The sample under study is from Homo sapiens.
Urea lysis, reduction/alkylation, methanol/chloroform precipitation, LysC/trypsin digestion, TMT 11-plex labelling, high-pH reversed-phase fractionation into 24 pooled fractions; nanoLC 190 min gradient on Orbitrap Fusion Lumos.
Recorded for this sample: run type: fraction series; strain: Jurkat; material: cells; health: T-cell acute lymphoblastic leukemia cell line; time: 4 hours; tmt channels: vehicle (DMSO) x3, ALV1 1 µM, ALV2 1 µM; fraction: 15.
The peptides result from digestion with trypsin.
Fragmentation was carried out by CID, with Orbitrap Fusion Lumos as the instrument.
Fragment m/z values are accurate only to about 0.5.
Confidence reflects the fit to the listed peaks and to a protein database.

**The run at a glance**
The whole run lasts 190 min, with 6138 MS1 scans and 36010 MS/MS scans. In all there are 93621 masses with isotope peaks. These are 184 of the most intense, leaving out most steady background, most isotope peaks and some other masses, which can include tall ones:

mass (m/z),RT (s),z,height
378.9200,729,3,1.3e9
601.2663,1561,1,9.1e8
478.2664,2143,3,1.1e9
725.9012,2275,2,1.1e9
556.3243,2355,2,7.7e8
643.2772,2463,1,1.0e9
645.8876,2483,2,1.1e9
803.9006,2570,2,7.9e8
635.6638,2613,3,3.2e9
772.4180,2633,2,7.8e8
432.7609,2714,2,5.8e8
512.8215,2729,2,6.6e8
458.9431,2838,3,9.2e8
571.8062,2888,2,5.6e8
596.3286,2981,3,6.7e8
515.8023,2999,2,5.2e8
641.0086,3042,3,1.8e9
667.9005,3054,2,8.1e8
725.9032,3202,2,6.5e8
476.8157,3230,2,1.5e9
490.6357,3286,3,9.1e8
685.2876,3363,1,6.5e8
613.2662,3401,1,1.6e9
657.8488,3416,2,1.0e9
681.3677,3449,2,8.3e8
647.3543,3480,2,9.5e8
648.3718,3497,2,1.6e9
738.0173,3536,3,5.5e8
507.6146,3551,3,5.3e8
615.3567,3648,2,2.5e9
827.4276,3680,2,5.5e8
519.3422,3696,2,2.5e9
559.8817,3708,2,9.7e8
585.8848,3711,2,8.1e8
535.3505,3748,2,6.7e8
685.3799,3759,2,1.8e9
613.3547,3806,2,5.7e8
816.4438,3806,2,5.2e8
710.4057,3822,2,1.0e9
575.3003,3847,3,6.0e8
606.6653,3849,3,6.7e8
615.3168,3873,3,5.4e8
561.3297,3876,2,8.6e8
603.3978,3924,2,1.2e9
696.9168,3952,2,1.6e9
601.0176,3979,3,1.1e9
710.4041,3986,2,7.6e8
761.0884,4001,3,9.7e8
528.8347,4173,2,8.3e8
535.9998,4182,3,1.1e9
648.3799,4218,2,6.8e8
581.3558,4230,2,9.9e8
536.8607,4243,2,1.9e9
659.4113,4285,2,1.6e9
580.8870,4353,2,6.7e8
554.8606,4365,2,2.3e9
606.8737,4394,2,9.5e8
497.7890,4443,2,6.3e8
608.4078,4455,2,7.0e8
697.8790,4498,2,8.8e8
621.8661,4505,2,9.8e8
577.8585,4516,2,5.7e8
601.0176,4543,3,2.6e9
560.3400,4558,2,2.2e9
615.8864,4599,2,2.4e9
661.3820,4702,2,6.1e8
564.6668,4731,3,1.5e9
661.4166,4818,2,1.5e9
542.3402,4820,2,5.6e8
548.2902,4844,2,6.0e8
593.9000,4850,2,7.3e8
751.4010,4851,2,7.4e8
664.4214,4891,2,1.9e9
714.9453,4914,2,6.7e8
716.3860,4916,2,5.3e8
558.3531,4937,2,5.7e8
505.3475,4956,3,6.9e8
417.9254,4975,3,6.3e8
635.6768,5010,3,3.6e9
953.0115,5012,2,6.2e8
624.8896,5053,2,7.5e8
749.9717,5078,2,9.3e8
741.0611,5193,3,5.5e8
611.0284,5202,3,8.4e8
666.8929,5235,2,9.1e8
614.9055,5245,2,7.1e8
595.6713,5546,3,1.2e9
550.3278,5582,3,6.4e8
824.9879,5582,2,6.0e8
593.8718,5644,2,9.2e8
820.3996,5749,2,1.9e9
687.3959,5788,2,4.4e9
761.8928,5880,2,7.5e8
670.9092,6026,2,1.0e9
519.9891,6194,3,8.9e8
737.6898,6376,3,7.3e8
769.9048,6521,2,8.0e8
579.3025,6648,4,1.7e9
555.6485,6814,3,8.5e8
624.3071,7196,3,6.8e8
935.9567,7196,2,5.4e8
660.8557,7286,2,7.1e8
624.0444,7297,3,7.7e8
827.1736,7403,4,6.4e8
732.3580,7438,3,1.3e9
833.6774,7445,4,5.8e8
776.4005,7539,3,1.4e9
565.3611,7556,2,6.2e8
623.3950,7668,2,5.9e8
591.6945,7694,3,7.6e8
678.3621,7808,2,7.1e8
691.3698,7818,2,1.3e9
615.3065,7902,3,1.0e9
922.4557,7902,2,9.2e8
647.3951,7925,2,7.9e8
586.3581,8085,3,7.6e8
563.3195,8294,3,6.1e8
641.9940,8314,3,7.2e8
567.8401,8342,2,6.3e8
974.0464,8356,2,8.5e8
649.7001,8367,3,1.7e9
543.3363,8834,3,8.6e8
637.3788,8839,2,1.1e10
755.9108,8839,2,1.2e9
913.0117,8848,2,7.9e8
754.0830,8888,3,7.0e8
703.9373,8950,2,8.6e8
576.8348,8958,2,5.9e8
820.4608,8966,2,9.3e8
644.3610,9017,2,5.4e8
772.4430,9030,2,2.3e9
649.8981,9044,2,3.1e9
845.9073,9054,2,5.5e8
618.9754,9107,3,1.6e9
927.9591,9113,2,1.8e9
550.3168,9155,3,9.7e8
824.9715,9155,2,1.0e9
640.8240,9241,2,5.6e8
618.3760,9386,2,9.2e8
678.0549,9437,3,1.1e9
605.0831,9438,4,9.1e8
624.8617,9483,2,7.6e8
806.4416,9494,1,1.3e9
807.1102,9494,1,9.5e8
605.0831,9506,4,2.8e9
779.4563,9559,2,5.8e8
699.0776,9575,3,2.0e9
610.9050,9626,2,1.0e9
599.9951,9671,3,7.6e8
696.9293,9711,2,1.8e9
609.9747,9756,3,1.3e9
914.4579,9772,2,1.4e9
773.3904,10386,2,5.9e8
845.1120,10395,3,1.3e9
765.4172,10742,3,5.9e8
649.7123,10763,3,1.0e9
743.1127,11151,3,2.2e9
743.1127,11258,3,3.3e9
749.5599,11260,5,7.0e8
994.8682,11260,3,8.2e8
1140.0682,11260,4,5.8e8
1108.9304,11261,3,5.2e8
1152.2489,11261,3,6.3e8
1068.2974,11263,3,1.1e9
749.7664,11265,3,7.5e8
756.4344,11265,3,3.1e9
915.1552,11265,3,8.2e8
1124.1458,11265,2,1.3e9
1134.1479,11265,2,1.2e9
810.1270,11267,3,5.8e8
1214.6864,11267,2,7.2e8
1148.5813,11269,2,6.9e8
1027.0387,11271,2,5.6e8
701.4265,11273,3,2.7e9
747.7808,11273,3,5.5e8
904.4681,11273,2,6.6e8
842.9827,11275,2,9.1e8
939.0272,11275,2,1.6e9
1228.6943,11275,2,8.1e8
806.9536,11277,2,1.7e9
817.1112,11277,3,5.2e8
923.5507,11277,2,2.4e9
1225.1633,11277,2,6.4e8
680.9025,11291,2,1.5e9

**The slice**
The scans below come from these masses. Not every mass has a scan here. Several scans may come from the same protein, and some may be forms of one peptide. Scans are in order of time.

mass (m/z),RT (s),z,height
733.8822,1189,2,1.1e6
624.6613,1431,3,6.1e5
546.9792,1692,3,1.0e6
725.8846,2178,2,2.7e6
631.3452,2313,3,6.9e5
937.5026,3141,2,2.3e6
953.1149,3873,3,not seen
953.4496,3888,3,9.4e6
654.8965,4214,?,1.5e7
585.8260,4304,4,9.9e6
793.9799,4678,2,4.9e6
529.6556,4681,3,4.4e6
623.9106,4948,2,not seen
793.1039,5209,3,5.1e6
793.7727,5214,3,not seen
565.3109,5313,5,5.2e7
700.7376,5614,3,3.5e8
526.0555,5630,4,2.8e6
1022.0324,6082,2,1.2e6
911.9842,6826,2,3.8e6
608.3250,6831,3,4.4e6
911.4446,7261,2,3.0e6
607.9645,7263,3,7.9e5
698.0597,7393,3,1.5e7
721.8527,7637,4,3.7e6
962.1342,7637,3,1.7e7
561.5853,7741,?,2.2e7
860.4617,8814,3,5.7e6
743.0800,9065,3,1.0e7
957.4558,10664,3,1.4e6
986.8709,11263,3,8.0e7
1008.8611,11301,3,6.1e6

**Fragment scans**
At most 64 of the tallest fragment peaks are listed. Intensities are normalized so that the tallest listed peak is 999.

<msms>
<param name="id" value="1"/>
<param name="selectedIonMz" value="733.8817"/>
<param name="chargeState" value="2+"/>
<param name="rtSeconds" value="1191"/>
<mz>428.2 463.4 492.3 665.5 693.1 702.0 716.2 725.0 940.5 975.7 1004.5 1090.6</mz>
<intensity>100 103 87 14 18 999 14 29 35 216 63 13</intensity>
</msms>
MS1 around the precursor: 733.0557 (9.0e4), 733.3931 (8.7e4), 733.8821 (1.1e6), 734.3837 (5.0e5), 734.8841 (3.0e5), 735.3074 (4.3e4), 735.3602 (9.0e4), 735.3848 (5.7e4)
Best candidate: (+229.16)-M(+15.99)DPNVSDSK(+229.16)
How sure: 99%
Other candidates: n/a
Protein: Probable JmjC domain-containing histone demethylation protein 2C (JMJD1C, Q15652)
Annotated peaks: 463.4 [y2]; 492.3 [b2]; 725.0 [precursor-H2O 2+]; 975.7 [y7]; 1004.5 [b7]; 1090.6 [y8]

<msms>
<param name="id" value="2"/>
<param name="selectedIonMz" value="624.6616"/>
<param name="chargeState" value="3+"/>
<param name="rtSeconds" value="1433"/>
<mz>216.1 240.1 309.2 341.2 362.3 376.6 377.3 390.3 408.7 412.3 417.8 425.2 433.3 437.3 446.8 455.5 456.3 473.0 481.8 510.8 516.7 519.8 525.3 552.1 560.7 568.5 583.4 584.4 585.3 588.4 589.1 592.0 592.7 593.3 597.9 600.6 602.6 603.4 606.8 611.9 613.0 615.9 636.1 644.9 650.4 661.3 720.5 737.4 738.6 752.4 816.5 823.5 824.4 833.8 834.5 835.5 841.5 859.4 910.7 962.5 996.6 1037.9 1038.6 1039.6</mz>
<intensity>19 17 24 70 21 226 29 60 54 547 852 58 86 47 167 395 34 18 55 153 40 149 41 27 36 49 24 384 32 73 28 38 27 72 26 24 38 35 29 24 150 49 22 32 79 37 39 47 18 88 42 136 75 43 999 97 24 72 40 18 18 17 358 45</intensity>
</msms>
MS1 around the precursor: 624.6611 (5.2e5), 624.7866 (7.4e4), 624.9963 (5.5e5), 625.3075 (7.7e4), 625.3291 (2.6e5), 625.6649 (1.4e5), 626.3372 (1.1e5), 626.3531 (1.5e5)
Best candidate: (+229.16)-DAPAPAASQPSGC(+57.02)GK(+229.16)
How sure: 99%
Other candidates: n/a
Protein: Selenocysteine lyase (SCLY, Q96I15)
Annotated peaks: 412.3 [b7 2+]; 417.8 [y6 2+]; 433.3 [y2]; 446.8 [b8-H2O 2+]; 455.5 [b8 2+]; 481.8 [y7 2+]; 510.8 [b9-H2O 2+]; 519.8 [b9 2+]; 525.3 [y8 2+]; 560.7 [y9 2+]; 568.5 [b10 2+]; 584.4 [b4]; 585.3 [b4 isotope]; 593.3 [y3]; 611.9 [b11 2+]; 644.9 [y11 2+]; 650.4 [y4]; 737.4 [y5]; 752.4 [b6]; 816.5 [y6-H2O]; 823.5 [b7]; 824.4 [b7 isotope]; 834.5 [y6]; 835.5 [y6 isotope]; 962.5 [y7]; 1038.6 [b9]; 1039.6 [b9 isotope]

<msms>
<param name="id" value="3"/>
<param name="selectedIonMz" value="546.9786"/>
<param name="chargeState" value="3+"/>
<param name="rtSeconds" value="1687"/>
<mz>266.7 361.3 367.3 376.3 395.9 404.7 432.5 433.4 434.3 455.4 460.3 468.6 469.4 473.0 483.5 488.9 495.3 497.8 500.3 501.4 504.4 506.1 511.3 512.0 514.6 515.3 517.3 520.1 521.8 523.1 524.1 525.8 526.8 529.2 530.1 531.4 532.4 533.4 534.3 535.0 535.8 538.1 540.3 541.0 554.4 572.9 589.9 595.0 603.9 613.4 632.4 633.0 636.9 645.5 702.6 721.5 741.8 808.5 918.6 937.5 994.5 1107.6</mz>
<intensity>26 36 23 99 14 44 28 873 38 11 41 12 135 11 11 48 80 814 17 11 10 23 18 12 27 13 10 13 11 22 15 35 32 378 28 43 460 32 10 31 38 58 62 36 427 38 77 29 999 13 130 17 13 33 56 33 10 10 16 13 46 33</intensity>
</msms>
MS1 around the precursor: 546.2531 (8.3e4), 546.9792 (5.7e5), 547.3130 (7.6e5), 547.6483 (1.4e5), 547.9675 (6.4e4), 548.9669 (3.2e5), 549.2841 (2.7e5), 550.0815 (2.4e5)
Best candidate: (+229.16)-HQPESEGLVGK(+229.16)
How sure: 99%
Other candidates: n/a
Protein: Probable JmjC domain-containing histone demethylation protein 2C (JMJD1C, Q15652)
Annotated peaks: 266.7 [y3 2+]; 361.3 [b4 2+]; 367.3 [b1]; 376.3 [y1]; 404.7 [b5 2+]; 433.4 [y2]; 434.3 [y2 isotope]; 469.4 [b6 2+]; 488.9 [b7-H2O 2+]; 495.3 [b2]; 497.8 [b7 2+]; 532.4 [y3]; 533.4 [y3 isotope]; 554.4 [b8 2+]; 572.9 [y9 2+]; 595.0 [b9-H2O 2+]; 603.9 [b9 2+]; 632.4 [b10 2+]; 645.5 [y4]; 702.6 [y5]; 721.5 [b4]; 808.5 [b5]; 918.6 [y7]; 937.5 [b6]; 994.5 [b7]; 1107.6 [b8]

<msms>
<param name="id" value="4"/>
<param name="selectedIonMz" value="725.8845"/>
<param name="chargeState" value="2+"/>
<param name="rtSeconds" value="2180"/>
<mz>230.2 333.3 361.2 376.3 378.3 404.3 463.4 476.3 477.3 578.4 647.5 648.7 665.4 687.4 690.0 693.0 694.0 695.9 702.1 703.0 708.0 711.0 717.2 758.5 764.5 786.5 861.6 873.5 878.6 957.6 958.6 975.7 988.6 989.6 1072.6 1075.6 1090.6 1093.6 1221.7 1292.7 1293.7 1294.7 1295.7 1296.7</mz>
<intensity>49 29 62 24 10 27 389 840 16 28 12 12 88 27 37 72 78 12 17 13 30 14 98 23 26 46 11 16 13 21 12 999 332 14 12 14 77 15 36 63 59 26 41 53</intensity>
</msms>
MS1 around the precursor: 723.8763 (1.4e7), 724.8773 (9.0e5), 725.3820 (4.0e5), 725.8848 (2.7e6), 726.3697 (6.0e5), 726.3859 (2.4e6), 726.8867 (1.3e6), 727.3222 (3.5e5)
Relative to scan 1, the neutral mass is about 15.99 Da lighter. The peaks in common include scan 1's y2, y7 and y8. Moved by the same mass: that scan's b2 to 476.3, b7 to 988.6.
Best candidate: (+229.16)-MDPNVSDSK(+229.16)
How sure: 99%
Other candidates: n/a
Protein: Probable JmjC domain-containing histone demethylation protein 2C (JMJD1C, Q15652)
Annotated peaks: 361.2 [b1]; 376.3 [y1]; 463.4 [y2]; 476.3 [b2]; 477.3 [b2 isotope]; 578.4 [y3]; 665.4 [y4]; 687.4 [b4]; 717.2 [precursor-H2O 2+]; 758.5 [a5]; 764.5 [y5]; 786.5 [b5]; 873.5 [b6]; 957.6 [y7-H2O]; 975.7 [y7]; 988.6 [b7]; 989.6 [b7 isotope]; 1072.6 [y8-H2O]; 1075.6 [b8]; 1090.6 [y8]

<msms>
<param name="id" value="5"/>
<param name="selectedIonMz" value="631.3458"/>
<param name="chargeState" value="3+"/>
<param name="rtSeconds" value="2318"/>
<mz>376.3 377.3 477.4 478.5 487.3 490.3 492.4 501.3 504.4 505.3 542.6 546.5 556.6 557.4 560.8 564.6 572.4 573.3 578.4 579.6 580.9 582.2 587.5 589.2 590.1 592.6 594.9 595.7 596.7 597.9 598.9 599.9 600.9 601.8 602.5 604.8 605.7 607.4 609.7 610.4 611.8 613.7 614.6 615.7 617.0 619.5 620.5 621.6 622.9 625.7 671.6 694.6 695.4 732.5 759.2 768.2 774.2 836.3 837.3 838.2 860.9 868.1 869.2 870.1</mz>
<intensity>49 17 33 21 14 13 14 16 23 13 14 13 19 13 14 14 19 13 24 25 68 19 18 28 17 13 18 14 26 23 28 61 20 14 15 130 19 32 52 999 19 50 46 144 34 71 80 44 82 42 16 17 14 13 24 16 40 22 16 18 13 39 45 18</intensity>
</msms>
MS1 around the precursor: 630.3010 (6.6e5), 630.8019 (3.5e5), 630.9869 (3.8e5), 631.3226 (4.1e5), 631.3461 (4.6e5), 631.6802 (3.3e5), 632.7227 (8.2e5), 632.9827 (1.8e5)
Best candidate: none found

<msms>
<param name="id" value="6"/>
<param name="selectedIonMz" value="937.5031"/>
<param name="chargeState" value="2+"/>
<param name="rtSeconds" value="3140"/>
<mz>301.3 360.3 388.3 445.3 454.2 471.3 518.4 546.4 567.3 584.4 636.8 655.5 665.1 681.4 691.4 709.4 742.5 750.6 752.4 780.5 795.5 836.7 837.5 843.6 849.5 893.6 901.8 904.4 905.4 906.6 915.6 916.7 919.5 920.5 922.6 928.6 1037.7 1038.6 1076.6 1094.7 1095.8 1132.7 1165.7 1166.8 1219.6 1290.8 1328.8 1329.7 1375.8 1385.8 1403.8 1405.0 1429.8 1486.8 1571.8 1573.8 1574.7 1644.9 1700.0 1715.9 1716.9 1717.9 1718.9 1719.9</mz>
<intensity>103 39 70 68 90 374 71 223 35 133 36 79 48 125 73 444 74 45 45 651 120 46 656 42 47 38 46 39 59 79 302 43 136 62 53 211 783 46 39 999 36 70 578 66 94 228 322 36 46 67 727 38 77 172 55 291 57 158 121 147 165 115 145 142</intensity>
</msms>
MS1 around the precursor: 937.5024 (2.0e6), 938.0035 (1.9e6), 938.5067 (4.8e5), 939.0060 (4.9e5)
Best candidate: (+229.16)-ASGTYAGPPTSALPAQR
How sure: 99%
Other candidates: n/a
Protein: Transcription factor Gibbin (AHDC1, Q5TGY3)
Annotated peaks: 301.3 [b1]; 360.3 [a2]; 388.3 [b2]; 445.3 [b3]; 471.3 [y4]; 518.4 [a4]; 546.4 [b4]; 567.3 [y5-NH3]; 584.4 [y5]; 655.5 [y6]; 665.1 [y13 2+]; 681.4 [a5]; 691.4 [b5-H2O]; 709.4 [b5]; 742.5 [y7]; 752.4 [a6]; 780.5 [b6]; 837.5 [b7]; 843.6 [y8]; 906.6 [a8]; 922.6 [y9-H2O]; 928.6 [precursor-H2O 2+]; 1037.7 [y10]; 1038.6 [y10 isotope]; 1076.6 [y11-H2O]; 1094.7 [y11]; 1095.8 [y11 isotope]; 1132.7 [b10]; 1165.7 [y12]; 1166.8 [y12 isotope]; 1219.6 [b11]; 1290.8 [b12]; 1328.8 [y13]; 1329.7 [y13 isotope]; 1375.8 [a13]; 1385.8 [b13-H2O]; 1403.8 [b13]; 1405.0 [b13 isotope]; 1429.8 [y14]; 1486.8 [y15]; 1571.8 [b15]; 1573.8 [y16]; 1574.7 [y16 isotope]; 1700.0 [b16]

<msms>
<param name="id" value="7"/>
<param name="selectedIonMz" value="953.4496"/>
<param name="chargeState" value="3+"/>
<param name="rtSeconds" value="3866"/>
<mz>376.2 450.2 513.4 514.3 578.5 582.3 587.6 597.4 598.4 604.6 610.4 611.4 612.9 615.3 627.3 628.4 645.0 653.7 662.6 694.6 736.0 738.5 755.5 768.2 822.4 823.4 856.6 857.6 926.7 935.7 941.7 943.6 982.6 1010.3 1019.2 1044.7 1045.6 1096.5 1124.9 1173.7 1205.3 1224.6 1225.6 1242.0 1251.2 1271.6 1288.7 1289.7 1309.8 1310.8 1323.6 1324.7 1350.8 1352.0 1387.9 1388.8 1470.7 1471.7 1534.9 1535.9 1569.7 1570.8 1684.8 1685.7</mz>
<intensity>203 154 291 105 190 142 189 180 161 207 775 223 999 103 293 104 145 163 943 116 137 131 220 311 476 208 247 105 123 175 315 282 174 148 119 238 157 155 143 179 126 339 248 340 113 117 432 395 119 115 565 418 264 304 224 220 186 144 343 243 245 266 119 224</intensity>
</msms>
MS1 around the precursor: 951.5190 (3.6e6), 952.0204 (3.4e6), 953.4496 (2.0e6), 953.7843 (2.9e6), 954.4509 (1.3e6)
Best candidate: (+229.16)-GYC(+57.02)PDC(+57.02)NQVFVDETSTQNHK(+229.16) as its M+1 isotope
How sure: 98%
Other candidates: n/a
Protein: E3 SUMO-protein ligase ZNF451 (ZNF451, Q9Y4E5)
Annotated peaks: 376.2 [y1]; 513.4 [y2]; 514.3 [y2 isotope]; 582.3 [a3]; 587.6 [y8 2+]; 610.4 [b3]; 611.4 [b3 isotope]; 612.9 [b8 2+]; 627.3 [y3]; 628.4 [y3 isotope]; 645.0 [y9 2+]; 662.6 [b9 2+]; 694.6 [y10 2+]; 736.0 [b10 2+]; 738.5 [y4-NH3]; 755.5 [y4]; 768.2 [y11 2+]; 822.4 [b5]; 823.4 [b5 isotope]; 856.6 [y5]; 857.6 [y5 isotope]; 926.7 [y6-NH3]; 943.6 [y6]; 982.6 [b6]; 1044.7 [y7]; 1045.6 [y7 isotope]; 1096.5 [b7]; 1124.9 [y17 2+]; 1173.7 [y8]; 1224.6 [b8]; 1225.6 [b8 isotope]; 1271.6 [y9-NH3]; 1288.7 [y9]; 1289.7 [y9 isotope]; 1323.6 [b9]; 1324.7 [b9 isotope]; 1387.9 [y10]; 1388.8 [y10 isotope]; 1470.7 [b10]; 1471.7 [b10 isotope]; 1534.9 [y11]; 1535.9 [y11 isotope]; 1569.7 [b11]; 1570.8 [b11 isotope]; 1684.8 [b12]

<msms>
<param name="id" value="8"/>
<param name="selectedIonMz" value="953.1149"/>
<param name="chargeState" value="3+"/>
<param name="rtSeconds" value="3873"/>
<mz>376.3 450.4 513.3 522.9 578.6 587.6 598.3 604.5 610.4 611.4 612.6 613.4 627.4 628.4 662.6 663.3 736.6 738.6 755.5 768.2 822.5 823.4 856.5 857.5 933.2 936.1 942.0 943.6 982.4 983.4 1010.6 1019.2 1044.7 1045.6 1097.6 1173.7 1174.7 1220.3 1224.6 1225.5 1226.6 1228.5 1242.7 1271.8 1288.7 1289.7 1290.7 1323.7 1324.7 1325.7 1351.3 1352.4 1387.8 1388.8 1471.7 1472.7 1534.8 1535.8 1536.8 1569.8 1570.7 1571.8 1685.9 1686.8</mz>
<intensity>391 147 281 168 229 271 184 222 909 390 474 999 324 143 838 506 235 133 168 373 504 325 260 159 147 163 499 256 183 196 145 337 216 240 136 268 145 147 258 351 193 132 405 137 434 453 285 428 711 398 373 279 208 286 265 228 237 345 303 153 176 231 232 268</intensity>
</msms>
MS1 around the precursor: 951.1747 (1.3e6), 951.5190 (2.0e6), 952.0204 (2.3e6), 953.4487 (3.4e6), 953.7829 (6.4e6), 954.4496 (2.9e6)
Best candidate: (+229.16)-GYC(+57.02)PDC(+57.02)NQVFVDETSTQNHK(+229.16)
How sure: 99%
Other candidates: n/a
Protein: E3 SUMO-protein ligase ZNF451 (ZNF451, Q9Y4E5)
Annotated peaks: 376.3 [y1]; 450.4 [b2]; 513.3 [y2]; 522.9 [y7 2+]; 587.6 [y8 2+]; 610.4 [b3]; 611.4 [b3 isotope]; 627.4 [y3]; 628.4 [y3 isotope]; 738.6 [y4-NH3]; 755.5 [y4]; 768.2 [y11 2+]; 822.5 [b5]; 823.4 [b5 isotope]; 856.5 [y5]; 857.5 [y5 isotope]; 943.6 [y6]; 982.4 [b6]; 1044.7 [y7]; 1173.7 [y8]; 1174.7 [y8 isotope]; 1224.6 [b8]; 1288.7 [y9]; 1323.7 [b9]; 1387.8 [y10]; 1534.8 [y11]; 1569.8 [b11]; 1570.7 [b11 isotope]

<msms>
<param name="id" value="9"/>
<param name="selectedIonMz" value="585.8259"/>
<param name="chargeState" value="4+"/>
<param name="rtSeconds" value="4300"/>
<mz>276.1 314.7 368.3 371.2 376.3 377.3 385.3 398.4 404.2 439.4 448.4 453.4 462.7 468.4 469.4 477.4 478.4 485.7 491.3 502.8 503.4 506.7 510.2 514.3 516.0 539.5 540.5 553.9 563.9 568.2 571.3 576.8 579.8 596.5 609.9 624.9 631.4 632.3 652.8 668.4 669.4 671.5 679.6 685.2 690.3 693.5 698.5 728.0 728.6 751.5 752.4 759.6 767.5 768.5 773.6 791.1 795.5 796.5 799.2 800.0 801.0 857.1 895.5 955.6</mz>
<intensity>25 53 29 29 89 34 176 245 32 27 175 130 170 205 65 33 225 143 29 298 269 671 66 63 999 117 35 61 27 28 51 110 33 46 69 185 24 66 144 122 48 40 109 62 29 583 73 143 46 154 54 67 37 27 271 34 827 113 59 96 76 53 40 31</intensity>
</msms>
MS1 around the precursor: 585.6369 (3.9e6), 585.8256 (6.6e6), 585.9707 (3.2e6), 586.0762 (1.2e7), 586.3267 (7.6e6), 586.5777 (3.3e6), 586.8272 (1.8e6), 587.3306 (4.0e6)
Best candidate: (+229.16)-RLEPQQPLGHC(+57.02)PLAEPLR
How sure: 99%
Other candidates: n/a
Protein: Transcription factor Gibbin (AHDC1, Q5TGY3)
Annotated peaks: 385.3 [y3]; 398.4 [y7 2+]; 462.7 [b10 3+]; 478.4 [y8 2+]; 514.3 [y4]; 516.0 [b11 3+]; 539.5 [y14 3+]; 624.9 [b9 2+]; 652.8 [b15 3+ or y17 3+]; 693.5 [b10 2+]; 698.5 [y6]; 773.6 [b11 2+]; 795.5 [y7]; 796.5 [y7 isotope]; 857.1 [y15 2+]; 955.6 [y8]

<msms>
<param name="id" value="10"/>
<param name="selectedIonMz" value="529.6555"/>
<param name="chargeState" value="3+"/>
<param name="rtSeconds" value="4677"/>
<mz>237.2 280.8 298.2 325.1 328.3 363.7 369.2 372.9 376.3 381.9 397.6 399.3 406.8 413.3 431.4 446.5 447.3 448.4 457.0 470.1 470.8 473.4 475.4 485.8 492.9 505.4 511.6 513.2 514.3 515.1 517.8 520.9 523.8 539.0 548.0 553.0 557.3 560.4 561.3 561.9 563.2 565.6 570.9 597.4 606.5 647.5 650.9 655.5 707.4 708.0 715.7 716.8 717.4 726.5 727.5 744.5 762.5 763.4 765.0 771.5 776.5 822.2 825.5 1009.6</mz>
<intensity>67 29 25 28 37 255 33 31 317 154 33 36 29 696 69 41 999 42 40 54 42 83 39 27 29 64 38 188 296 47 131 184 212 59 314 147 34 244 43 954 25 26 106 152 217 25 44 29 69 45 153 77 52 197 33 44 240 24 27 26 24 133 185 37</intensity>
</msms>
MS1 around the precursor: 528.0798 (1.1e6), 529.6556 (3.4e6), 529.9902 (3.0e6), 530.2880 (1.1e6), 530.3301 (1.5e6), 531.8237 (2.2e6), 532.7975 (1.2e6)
Best candidate: (+229.16)-LSPQAVN(+0.98)SIAK(+229.16)
How sure: 99%
Other candidates: n/a
Protein: Sorcin (SRI, P30626)
Annotated peaks: 280.8 [y3 2+]; 363.7 [b5 2+]; 376.3 [y1]; 381.9 [y5 2+]; 413.3 [b6 2+]; 431.4 [y6 2+]; 447.3 [y2]; 448.4 [y2 isotope]; 514.3 [b8 2+]; 523.8 [precursor-H2O 3+]; 560.4 [y3]; 561.3 [y3 isotope]; 561.9 [b9-H2O 2+]; 597.4 [b10-H2O 2+]; 606.5 [b10 2+]; 647.5 [y4]; 655.5 [b4]; 726.5 [b5]; 727.5 [b5 isotope]; 744.5 [y5-H2O]; 762.5 [y5]; 763.4 [y5 isotope]; 825.5 [b6]; 1009.6 [b8-H2O]

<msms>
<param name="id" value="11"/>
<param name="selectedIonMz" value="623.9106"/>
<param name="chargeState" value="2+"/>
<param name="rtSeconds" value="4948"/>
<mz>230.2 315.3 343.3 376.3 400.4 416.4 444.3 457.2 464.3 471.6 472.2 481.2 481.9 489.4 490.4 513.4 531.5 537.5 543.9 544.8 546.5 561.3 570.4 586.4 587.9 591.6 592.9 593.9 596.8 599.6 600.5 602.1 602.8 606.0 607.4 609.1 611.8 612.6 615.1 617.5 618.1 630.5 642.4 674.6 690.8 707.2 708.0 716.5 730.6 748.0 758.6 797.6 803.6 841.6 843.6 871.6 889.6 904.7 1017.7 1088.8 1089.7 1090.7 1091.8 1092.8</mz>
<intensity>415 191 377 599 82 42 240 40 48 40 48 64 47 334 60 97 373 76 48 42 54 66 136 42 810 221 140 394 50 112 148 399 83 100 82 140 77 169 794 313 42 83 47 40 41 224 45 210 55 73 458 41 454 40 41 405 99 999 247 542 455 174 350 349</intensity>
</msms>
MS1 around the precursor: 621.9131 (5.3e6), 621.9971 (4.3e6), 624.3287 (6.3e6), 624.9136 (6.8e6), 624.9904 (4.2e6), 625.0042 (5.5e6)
Best candidate: (+229.16)-LTSVQIK(+229.16)
How sure: 99%
Other candidates: n/a
Protein: Girdin (CCDC88A, Q3V6T2)
Annotated peaks: 315.3 [a1]; 343.3 [b1]; 376.3 [y1]; 416.4 [a2]; 444.3 [b2]; 489.4 [y2]; 490.4 [y2 isotope]; 513.4 [b3-H2O]; 531.5 [b3]; 599.6 [y3-H2O]; 600.5 [y3-NH3]; 615.1 [precursor-H2O 2+]; 617.5 [y3]; 630.5 [b4]; 716.5 [y4]; 730.6 [a5]; 758.6 [b5]; 803.6 [y5]; 843.6 [a6]; 871.6 [b6]; 904.7 [y6]

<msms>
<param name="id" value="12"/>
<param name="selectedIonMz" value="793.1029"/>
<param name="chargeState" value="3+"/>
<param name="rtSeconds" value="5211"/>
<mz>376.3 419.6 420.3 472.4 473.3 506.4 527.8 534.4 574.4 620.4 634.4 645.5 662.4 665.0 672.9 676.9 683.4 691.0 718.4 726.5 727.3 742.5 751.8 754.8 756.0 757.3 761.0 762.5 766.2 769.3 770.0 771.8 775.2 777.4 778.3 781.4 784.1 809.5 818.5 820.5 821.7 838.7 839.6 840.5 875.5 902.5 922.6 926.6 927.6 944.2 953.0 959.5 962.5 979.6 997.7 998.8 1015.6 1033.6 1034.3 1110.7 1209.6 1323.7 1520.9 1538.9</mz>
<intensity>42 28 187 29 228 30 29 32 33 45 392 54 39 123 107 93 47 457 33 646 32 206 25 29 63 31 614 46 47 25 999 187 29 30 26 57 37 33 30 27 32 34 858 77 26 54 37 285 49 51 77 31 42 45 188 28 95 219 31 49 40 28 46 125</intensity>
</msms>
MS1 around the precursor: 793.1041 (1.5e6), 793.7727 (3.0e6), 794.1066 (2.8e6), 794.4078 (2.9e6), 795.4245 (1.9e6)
Best candidate: (+229.16)-TEAAC(+57.02)LSAPHLASPPATPK(+229.16)
How sure: 99%
Other candidates: n/a
Protein: Transcription factor Gibbin (AHDC1, Q5TGY3)
Annotated peaks: 376.3 [y1]; 420.3 [y6 2+]; 473.3 [y2]; 574.4 [y3]; 634.4 [b10 2+]; 645.5 [y4]; 672.9 [y11 2+]; 691.0 [b11 2+]; 726.5 [b12 2+]; 742.5 [y5]; 761.0 [b13-H2O 2+]; 762.5 [b5]; 770.0 [b13 2+]; 809.5 [b14-H2O 2+]; 818.5 [b14 2+]; 839.6 [y6]; 840.5 [y6 isotope]; 875.5 [b6]; 902.5 [b16 2+]; 926.6 [y7]; 927.6 [y7 isotope]; 953.0 [b17 2+]; 959.5 [y17 2+]; 962.5 [b7]; 979.6 [y8-H2O]; 997.7 [y8]; 998.8 [y8 isotope]; 1033.6 [b8]; 1110.7 [y9]; 1520.9 [b13-H2O]; 1538.9 [b13]

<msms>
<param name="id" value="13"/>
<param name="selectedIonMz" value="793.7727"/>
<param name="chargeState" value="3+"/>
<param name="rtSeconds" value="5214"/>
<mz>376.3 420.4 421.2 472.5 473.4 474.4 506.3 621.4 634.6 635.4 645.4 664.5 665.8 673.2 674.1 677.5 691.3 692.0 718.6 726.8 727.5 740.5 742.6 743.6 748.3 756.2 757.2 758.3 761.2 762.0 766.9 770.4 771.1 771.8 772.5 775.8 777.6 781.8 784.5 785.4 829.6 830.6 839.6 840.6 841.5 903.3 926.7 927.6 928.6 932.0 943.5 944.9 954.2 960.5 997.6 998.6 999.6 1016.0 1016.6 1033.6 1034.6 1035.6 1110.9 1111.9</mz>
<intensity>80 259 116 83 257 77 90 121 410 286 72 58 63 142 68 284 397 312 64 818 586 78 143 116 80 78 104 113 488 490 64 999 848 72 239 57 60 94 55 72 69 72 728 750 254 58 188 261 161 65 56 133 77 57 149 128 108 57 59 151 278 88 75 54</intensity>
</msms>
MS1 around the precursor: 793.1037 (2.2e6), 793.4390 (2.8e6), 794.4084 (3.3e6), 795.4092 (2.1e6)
Best candidate: (+229.16)-TEAAC(+57.02)LSAPHLASPPATPK(+229.16) as its M+2 isotope
How sure: 99%
Other candidates: n/a
Protein: Transcription factor Gibbin (AHDC1, Q5TGY3)
Annotated peaks: 376.3 [y1]; 420.4 [y6 2+]; 473.4 [y2]; 474.4 [y2 isotope]; 634.6 [b10 2+]; 645.4 [y4]; 673.2 [y11 2+]; 691.3 [b11 2+]; 726.8 [b12 2+]; 742.6 [y5]; 761.2 [b13-H2O 2+]; 770.4 [b13 2+]; 839.6 [y6]; 926.7 [y7]; 997.6 [y8]; 1033.6 [b8]

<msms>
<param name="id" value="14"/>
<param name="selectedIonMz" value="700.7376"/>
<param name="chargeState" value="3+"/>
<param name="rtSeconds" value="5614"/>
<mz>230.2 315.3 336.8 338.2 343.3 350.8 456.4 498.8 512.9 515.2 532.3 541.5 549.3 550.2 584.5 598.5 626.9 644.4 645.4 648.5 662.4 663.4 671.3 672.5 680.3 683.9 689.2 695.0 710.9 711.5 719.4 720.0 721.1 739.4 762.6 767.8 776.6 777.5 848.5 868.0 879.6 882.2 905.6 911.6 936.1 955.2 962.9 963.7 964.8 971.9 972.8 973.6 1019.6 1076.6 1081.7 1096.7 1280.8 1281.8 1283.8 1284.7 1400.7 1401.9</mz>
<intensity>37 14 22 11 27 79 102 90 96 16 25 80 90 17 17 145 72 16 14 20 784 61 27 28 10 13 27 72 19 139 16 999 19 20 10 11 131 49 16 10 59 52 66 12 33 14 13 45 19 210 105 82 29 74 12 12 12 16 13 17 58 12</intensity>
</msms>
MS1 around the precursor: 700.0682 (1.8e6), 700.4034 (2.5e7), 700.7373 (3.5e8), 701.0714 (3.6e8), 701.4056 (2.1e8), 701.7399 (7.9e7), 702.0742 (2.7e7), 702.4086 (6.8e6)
Best candidate: (+229.16)-LK(+229.16)PNLGNGADLPNYR
How sure: 99%
Other candidates: n/a
Protein: Nuclear migration protein nudC (NUDC, Q9Y266)
Annotated peaks: 343.3 [b1]; 350.8 [b2 2+]; 456.4 [b4 2+]; 512.9 [b5 2+]; 532.3 [y4-NH3]; 541.5 [b6 2+]; 549.3 [y4]; 550.2 [y4 isotope]; 598.5 [b7 2+]; 626.9 [b8 2+]; 662.4 [y5]; 663.4 [y5 isotope]; 672.5 [a2]; 695.0 [precursor-H2O 3+]; 720.0 [b10 2+]; 776.6 [b11 2+]; 848.5 [y7]; 879.6 [y14 2+]; 882.2 [b13 2+]; 905.6 [y8]; 963.7 [b14 2+]; 1019.6 [y9]; 1076.6 [y10]; 1400.7 [y13]; 1401.9 [y13 isotope]

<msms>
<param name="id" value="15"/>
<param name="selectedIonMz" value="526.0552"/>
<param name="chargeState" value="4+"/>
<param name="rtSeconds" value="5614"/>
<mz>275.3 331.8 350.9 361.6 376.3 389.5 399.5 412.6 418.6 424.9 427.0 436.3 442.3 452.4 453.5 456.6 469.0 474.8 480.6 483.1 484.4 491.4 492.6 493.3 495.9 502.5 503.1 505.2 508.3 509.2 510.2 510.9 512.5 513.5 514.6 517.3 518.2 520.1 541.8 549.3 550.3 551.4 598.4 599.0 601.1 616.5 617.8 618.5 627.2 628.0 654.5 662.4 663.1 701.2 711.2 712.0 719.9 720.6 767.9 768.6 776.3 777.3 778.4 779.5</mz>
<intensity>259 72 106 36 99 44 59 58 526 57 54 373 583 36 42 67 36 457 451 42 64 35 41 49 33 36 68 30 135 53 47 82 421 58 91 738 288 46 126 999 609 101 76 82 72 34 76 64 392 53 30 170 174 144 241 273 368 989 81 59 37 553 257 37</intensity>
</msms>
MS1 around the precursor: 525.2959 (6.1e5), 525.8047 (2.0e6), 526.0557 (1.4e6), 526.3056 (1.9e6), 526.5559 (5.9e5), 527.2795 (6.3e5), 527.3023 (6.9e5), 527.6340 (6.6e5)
Best candidate: (+229.16)-LK(+229.16)PNLGNGADLPNYR as its M+1 isotope
How sure: 95%
Other candidates: n/a
Protein: Nuclear migration protein nudC (NUDC, Q9Y266)
Annotated peaks: 275.3 [y4 2+]; 350.9 [b2 2+]; 424.9 [y7 2+]; 452.4 [y3]; 549.3 [y4]; 598.4 [b7 2+]; 627.2 [b8 2+]; 662.4 [y5]; 701.2 [y13 2+]; 719.9 [b10 2+]; 777.3 [y6]; 778.4 [y6 isotope]

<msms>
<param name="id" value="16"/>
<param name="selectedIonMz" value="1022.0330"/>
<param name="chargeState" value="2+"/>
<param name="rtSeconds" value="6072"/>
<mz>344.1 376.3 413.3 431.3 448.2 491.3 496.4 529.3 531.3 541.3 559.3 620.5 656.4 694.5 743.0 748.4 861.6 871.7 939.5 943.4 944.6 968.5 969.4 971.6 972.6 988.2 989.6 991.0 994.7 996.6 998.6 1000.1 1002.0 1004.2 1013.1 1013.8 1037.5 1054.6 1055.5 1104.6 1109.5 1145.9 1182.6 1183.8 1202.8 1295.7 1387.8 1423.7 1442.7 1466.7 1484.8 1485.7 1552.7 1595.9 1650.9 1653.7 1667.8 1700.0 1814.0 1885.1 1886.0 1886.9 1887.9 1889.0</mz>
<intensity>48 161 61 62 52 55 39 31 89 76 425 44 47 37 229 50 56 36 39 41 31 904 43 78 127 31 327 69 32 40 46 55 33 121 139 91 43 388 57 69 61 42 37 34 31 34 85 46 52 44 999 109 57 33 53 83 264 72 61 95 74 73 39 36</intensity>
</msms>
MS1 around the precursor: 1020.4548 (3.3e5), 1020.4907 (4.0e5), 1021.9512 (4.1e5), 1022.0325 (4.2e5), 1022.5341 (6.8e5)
Best candidate: (+229.16)-NSQPPWDQIQEDK(+229.16)
How sure: 99%
Other candidates: n/a
Protein: Probable JmjC domain-containing histone demethylation protein 2C (JMJD1C, Q15652)
Annotated peaks: 376.3 [y1]; 413.3 [b2-H2O]; 431.3 [b2]; 491.3 [y2]; 531.3 [a3]; 541.3 [b3-H2O]; 559.3 [b3]; 620.5 [y3]; 656.4 [b4]; 694.5 [y9 2+]; 743.0 [y10 2+]; 748.4 [y4]; 861.6 [y5]; 939.5 [b6]; 971.6 [y6-H2O]; 972.6 [y6-NH3]; 989.6 [y6]; 1013.1 [precursor-H2O 2+]; 1037.5 [b7-NH3]; 1054.6 [b7]; 1055.5 [b7 isotope]; 1104.6 [y7]; 1182.6 [b8]; 1295.7 [b9]; 1387.8 [y9]; 1423.7 [b10]; 1466.7 [y10-H2O]; 1484.8 [y10]; 1485.7 [y10 isotope]; 1552.7 [b11]; 1595.9 [y11-NH3]; 1650.9 [b12-NH3]; 1667.8 [b12]; 1700.0 [y12]

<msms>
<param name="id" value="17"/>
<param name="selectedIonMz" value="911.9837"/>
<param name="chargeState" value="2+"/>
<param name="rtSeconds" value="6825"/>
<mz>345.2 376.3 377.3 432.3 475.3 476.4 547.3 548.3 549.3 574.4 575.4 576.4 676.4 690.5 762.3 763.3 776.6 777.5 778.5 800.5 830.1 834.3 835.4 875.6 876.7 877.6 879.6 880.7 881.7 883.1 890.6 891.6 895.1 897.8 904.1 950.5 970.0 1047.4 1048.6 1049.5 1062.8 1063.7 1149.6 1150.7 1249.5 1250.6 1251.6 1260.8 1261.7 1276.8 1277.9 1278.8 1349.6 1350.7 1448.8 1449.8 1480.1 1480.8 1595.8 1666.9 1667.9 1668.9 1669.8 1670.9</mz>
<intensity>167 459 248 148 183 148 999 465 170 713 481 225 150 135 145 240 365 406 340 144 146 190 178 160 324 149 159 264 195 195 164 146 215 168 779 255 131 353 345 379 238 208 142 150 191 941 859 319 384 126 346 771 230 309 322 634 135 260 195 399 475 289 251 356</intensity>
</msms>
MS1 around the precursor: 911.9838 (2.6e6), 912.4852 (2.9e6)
Best candidate: (+229.16)-DSDQSWVSDVVK(+229.16)
How sure: 99%
Other candidates: n/a
Protein: Probable JmjC domain-containing histone demethylation protein 2C (JMJD1C, Q15652)
Annotated peaks: 345.2 [b1]; 376.3 [y1]; 432.3 [b2]; 475.3 [y2]; 547.3 [b3]; 548.3 [b3 isotope]; 574.4 [y3]; 762.3 [b5]; 776.6 [y5]; 875.6 [y6]; 1047.4 [b7]; 1249.5 [b9]; 1276.8 [y9]

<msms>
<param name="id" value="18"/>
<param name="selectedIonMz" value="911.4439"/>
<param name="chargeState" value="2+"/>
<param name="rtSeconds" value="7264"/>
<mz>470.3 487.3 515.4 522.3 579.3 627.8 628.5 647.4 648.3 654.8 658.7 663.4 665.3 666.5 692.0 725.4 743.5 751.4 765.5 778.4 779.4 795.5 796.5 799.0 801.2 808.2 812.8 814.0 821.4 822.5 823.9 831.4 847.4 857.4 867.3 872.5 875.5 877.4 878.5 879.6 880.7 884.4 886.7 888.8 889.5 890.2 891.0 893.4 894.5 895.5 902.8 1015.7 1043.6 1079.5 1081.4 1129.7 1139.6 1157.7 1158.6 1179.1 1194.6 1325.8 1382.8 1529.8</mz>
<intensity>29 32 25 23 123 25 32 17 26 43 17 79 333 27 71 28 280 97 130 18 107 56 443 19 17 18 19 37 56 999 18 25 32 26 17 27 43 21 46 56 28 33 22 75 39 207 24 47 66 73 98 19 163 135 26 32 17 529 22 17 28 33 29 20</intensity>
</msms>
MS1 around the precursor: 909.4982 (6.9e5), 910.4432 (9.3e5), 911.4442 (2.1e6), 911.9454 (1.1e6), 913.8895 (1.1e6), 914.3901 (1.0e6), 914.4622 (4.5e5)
Best candidate: (+229.16)-LTALDYHNPAGFNC(+57.02)
How sure: 99%
Other candidates: n/a
Protein: RNA transcription, translation and transport factor protein (RTRAF, Q9Y224)
Annotated peaks: 487.3 [a3]; 515.4 [b3]; 579.3 [b8 2+]; 628.5 [b4]; 648.3 [y6-NH3]; 665.3 [y6]; 725.4 [b5-H2O]; 743.5 [b5]; 765.5 [b12 2+]; 779.4 [y7]; 822.5 [b13 2+]; 878.5 [a6]; 889.5 [b6-NH3]; 902.8 [precursor-H2O 2+]; 1043.6 [b7]; 1079.5 [y9]; 1129.7 [a8]; 1157.7 [b8]; 1158.6 [b8 isotope]; 1194.6 [y10]; 1325.8 [b10]; 1382.8 [b11]; 1529.8 [b12]

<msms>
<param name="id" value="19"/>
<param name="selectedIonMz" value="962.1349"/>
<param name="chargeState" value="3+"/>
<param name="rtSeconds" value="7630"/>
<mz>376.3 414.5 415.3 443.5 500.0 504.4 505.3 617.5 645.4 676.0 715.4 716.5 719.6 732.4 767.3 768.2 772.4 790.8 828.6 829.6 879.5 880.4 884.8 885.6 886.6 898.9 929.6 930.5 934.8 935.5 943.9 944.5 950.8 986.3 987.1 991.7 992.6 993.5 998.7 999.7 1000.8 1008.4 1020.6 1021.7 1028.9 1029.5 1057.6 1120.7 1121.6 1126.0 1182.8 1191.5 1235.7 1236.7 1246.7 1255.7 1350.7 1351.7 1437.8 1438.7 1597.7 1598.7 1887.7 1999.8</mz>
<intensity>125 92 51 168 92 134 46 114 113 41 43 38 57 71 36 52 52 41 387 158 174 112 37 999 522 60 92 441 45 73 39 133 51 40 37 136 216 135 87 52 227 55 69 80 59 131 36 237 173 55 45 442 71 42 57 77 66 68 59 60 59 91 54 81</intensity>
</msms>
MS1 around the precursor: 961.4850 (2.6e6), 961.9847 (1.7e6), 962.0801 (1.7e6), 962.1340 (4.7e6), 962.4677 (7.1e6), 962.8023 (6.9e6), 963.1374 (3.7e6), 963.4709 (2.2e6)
Best candidate: (+229.16)-QTGESFLQDDSC(+57.02)C(+57.02)EIGPNLQK(+229.16)
How sure: 99%
Other candidates: n/a
Protein: Probable JmjC domain-containing histone demethylation protein 2C (JMJD1C, Q15652)
Annotated peaks: 376.3 [y1]; 443.5 [y6 2+]; 500.0 [y7 2+]; 504.4 [y2]; 505.3 [y2 isotope]; 617.5 [y3]; 645.4 [b4]; 676.0 [b10 2+]; 719.6 [b11 2+]; 732.4 [b5]; 768.2 [y11 2+]; 828.6 [y5]; 829.6 [y5 isotope]; 879.5 [b6]; 880.4 [b6 isotope]; 885.6 [y6]; 886.6 [y6 isotope]; 943.9 [b14 2+]; 991.7 [b15-H2O 2+]; 992.6 [b7]; 993.5 [b7 isotope]; 998.7 [y7]; 999.7 [y7 isotope]; 1000.8 [b15 2+]; 1028.9 [b16 2+]; 1120.7 [y17 2+ or b8]; 1191.5 [b19 2+]; 1235.7 [b9]; 1236.7 [b9 isotope]; 1350.7 [b10]; 1351.7 [b10 isotope]; 1437.8 [b11]; 1438.7 [b11 isotope]; 1597.7 [b12]; 1999.8 [b15]

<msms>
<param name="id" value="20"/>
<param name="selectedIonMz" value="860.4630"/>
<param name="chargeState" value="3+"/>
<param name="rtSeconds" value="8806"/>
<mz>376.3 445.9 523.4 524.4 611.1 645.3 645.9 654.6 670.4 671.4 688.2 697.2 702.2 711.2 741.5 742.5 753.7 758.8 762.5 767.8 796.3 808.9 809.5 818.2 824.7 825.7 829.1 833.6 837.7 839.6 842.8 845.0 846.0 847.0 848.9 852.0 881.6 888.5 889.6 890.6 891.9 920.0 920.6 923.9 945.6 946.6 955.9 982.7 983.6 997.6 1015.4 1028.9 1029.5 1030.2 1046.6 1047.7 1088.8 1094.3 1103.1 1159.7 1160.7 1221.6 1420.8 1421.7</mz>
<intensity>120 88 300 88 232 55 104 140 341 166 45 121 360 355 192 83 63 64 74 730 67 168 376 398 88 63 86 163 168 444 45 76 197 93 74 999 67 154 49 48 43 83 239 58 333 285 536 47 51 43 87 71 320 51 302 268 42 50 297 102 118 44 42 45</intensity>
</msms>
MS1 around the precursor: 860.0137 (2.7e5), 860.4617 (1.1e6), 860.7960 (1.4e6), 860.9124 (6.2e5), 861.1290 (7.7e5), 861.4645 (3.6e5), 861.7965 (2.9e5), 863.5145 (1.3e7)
Best candidate: (+229.16)-IGPQHQAGSDSLLTGM(+15.99)AFFK(+229.16)
How sure: 99%
Other candidates: n/a
Protein: CCR4-NOT transcription complex subunit 7 (CNOT7, Q9UIV1)
Annotated peaks: 376.3 [y1]; 445.9 [b6 2+]; 523.4 [y2]; 524.4 [y2 isotope]; 611.1 [b10 2+]; 654.6 [b11 2+]; 670.4 [y3]; 671.4 [y3 isotope]; 711.2 [b12 2+]; 741.5 [y4]; 742.5 [y4 isotope]; 762.5 [b5]; 767.8 [b13 2+]; 818.2 [b14 2+]; 837.7 [b15-H2O 2+]; 888.5 [y5]; 889.6 [y5 isotope]; 890.6 [b6]; 920.0 [b16 2+]; 945.6 [y6]; 955.9 [b17 2+]; 1046.6 [y7]; 1159.7 [y8]; 1420.8 [b12]; 1421.7 [b12 isotope]

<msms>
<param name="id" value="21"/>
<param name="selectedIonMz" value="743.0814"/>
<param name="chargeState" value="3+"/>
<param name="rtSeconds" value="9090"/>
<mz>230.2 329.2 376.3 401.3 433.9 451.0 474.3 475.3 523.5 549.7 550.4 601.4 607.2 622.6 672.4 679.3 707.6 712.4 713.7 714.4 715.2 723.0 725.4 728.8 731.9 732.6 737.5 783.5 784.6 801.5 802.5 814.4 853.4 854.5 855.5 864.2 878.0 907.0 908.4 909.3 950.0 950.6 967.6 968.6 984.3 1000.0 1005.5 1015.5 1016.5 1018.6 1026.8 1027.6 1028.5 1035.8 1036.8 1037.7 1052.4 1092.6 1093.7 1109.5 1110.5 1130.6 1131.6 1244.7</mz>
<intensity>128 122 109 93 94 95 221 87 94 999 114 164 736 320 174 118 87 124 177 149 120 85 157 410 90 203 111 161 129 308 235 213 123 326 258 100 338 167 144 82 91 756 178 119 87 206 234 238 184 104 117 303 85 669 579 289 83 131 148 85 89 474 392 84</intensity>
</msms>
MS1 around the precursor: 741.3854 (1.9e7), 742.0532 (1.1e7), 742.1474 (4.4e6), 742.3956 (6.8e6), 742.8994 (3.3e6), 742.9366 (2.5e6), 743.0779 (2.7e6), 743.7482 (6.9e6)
Best candidate: (+229.16)-VSGQAEVDDILAAVRPTTR
How sure: 99%
Other candidates: n/a
Protein: Selenocysteine lyase (SCLY, Q96I15)
Annotated peaks: 329.2 [b1]; 474.3 [y4]; 475.3 [y4 isotope]; 549.7 [y10 2+]; 601.4 [b4]; 607.2 [y11 2+]; 622.6 [b10 2+]; 672.4 [b5]; 679.3 [b11 2+]; 712.4 [y6-NH3]; 737.5 [precursor-H2O 3+]; 783.5 [b6-H2O or y7-NH3]; 801.5 [b6]; 814.4 [y15 2+]; 854.5 [y8-NH3]; 950.0 [y18 2+]; 967.6 [b17-H2O 2+ or y9-NH3]; 1015.5 [b8]; 1016.5 [b8 isotope]; 1130.6 [b9]; 1131.6 [b9 isotope]

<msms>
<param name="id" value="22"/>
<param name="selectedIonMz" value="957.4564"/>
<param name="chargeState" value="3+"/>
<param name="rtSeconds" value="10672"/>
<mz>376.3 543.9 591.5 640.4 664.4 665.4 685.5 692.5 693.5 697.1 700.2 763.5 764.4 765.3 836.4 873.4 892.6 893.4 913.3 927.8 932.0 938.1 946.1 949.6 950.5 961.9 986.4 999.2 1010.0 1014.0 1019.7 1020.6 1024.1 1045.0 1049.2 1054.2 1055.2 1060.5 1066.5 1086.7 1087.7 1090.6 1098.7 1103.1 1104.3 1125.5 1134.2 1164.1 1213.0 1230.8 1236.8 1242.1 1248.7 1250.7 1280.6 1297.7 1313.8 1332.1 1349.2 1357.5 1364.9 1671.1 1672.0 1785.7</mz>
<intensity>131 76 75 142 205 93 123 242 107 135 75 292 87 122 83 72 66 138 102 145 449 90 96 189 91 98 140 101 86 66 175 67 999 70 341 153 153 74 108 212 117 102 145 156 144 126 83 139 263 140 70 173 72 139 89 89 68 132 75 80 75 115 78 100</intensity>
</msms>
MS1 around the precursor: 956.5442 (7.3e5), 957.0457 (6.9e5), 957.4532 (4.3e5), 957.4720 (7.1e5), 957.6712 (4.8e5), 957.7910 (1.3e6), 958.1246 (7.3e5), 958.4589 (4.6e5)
Best candidate: (+229.16)-EMC(+57.02)DAC(+57.02)EATLFNIHWVC(+57.02)QK(+229.16)
How sure: 99%
Other candidates: n/a
Protein: Probable JmjC domain-containing histone demethylation protein 2C (JMJD1C, Q15652)
Annotated peaks: 376.3 [y1]; 543.9 [y6 2+]; 640.4 [b9-H2O 2+]; 664.4 [y3]; 665.4 [y3 isotope]; 763.5 [y4]; 764.4 [y4 isotope]; 765.3 [b4]; 836.4 [b5 or b12 2+]; 873.4 [y12 2+]; 938.1 [y13 2+]; 949.6 [y5]; 950.5 [y5 isotope]; 1086.7 [y6]; 1087.7 [y6 isotope]; 1125.5 [b7]; 1297.7 [b9]; 1313.8 [y8]

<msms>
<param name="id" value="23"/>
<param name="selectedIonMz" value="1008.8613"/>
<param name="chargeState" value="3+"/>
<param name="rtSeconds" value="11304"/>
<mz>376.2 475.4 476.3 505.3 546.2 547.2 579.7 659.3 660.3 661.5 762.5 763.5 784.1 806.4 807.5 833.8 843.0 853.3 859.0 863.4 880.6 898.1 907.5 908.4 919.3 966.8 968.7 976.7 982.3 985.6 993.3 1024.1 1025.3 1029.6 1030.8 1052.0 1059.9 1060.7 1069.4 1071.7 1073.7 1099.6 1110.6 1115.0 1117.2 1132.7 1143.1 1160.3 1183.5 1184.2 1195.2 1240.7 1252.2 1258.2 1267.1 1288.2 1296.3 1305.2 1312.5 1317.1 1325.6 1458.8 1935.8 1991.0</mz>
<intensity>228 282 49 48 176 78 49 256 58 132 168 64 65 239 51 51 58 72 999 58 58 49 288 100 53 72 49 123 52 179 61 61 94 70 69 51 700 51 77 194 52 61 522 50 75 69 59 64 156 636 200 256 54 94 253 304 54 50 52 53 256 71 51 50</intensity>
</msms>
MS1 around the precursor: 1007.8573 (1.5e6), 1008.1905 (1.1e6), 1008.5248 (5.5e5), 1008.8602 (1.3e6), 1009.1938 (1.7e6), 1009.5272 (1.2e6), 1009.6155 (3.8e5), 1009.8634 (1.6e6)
Best candidate: (+42.01)-MENEIFTPLLEQFMTSPLVTWVK(+229.16)
How sure: 99%
Other candidates: n/a
Protein: Girdin (CCDC88A, Q3V6T2)
Annotated peaks: 376.2 [y1]; 475.4 [y2]; 476.3 [y2 isotope]; 546.2 [b4]; 547.2 [b4 isotope]; 659.3 [b5]; 660.3 [b5 isotope]; 661.5 [y3]; 762.5 [y4]; 763.5 [y4 isotope]; 806.4 [b6]; 807.5 [b6 isotope]; 833.8 [y12 2+]; 898.1 [y13 2+]; 907.5 [b7]; 908.4 [b7 isotope]; 1059.9 [y16 2+]; 1071.7 [y7]; 1073.7 [b18-H2O 2+]; 1099.6 [b9-H2O]; 1110.6 [y17 2+]; 1183.5 [y18 2+]; 1240.7 [y19 2+]; 1325.6 [b22 2+]

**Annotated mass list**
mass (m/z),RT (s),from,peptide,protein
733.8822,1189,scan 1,(+229.16)-M(+15.99)DPNVSDSK(+229.16),JMJD1C
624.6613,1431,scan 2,(+229.16)-DAPAPAASQPSGC(+57.02)GK(+229.16),SCLY
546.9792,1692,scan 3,(+229.16)-HQPESEGLVGK(+229.16),JMJD1C
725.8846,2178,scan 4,(+229.16)-MDPNVSDSK(+229.16),JMJD1C
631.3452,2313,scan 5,no label,-
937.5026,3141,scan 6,(+229.16)-ASGTYAGPPTSALPAQR,AHDC1
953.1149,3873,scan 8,(+229.16)-GYC(+57.02)PDC(+57.02)NQVFVDETSTQNHK(+229.16),ZNF451
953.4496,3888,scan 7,(+229.16)-GYC(+57.02)PDC(+57.02)NQVFVDETSTQNHK(+229.16) as its M+1 isotope,ZNF451
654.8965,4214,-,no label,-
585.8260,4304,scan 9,(+229.16)-RLEPQQPLGHC(+57.02)PLAEPLR,AHDC1
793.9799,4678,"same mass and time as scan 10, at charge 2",(+229.16)-LSPQAVN(+0.98)SIAK(+229.16),SRI
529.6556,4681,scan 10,(+229.16)-LSPQAVN(+0.98)SIAK(+229.16),SRI
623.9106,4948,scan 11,(+229.16)-LTSVQIK(+229.16),CCDC88A
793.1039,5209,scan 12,(+229.16)-TEAAC(+57.02)LSAPHLASPPATPK(+229.16),AHDC1
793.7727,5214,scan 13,(+229.16)-TEAAC(+57.02)LSAPHLASPPATPK(+229.16) as its M+2 isotope,AHDC1
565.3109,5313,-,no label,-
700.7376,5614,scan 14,(+229.16)-LK(+229.16)PNLGNGADLPNYR,NUDC
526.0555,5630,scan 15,(+229.16)-LK(+229.16)PNLGNGADLPNYR as its M+1 isotope,NUDC
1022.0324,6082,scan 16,(+229.16)-NSQPPWDQIQEDK(+229.16),JMJD1C
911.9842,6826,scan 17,(+229.16)-DSDQSWVSDVVK(+229.16),JMJD1C
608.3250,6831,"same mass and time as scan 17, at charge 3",(+229.16)-DSDQSWVSDVVK(+229.16),JMJD1C
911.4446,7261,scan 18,(+229.16)-LTALDYHNPAGFNC(+57.02),RTRAF
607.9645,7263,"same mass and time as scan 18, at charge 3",(+229.16)-LTALDYHNPAGFNC(+57.02),RTRAF
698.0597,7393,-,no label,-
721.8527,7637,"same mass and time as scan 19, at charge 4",(+229.16)-QTGESFLQDDSC(+57.02)C(+57.02)EIGPNLQK(+229.16),JMJD1C
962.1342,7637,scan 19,(+229.16)-QTGESFLQDDSC(+57.02)C(+57.02)EIGPNLQK(+229.16),JMJD1C
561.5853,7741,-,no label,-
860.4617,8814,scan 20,(+229.16)-IGPQHQAGSDSLLTGM(+15.99)AFFK(+229.16),CNOT7
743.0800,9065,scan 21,(+229.16)-VSGQAEVDDILAAVRPTTR,SCLY
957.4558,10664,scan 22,(+229.16)-EMC(+57.02)DAC(+57.02)EATLFNIHWVC(+57.02)QK(+229.16),JMJD1C
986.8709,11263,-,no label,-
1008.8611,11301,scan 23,(+42.01)-MENEIFTPLLEQFMTSPLVTWVK(+229.16),CCDC88A

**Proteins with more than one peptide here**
- Scans 1, 3, 4, 16, 17, 19 and 22: 6 peptides of Probable JmjC domain-containing histone demethylation protein 2C (JMJD1C, Q15652). These scans cover residues 429-441, 537-545, 560-571, 1152-1162, 1710-1730 and 1844-1862 of its 2540 residues.
- Scans 2 and 21: 2 peptides of Selenocysteine lyase (SCLY, Q96I15). These scans cover residues 10-24 and 171-189 of its 445 residues.
- Scans 6, 9, 12 and 13: 3 peptides of Transcription factor Gibbin (AHDC1, Q5TGY3). These scans cover residues 347-364, 867-883 and 1495-1513 of its 1603 residues.
- Scans 11 and 23: 2 peptides of Girdin (CCDC88A, Q3V6T2). These scans cover residues 1-23 and 1693-1699 of its 1871 residues.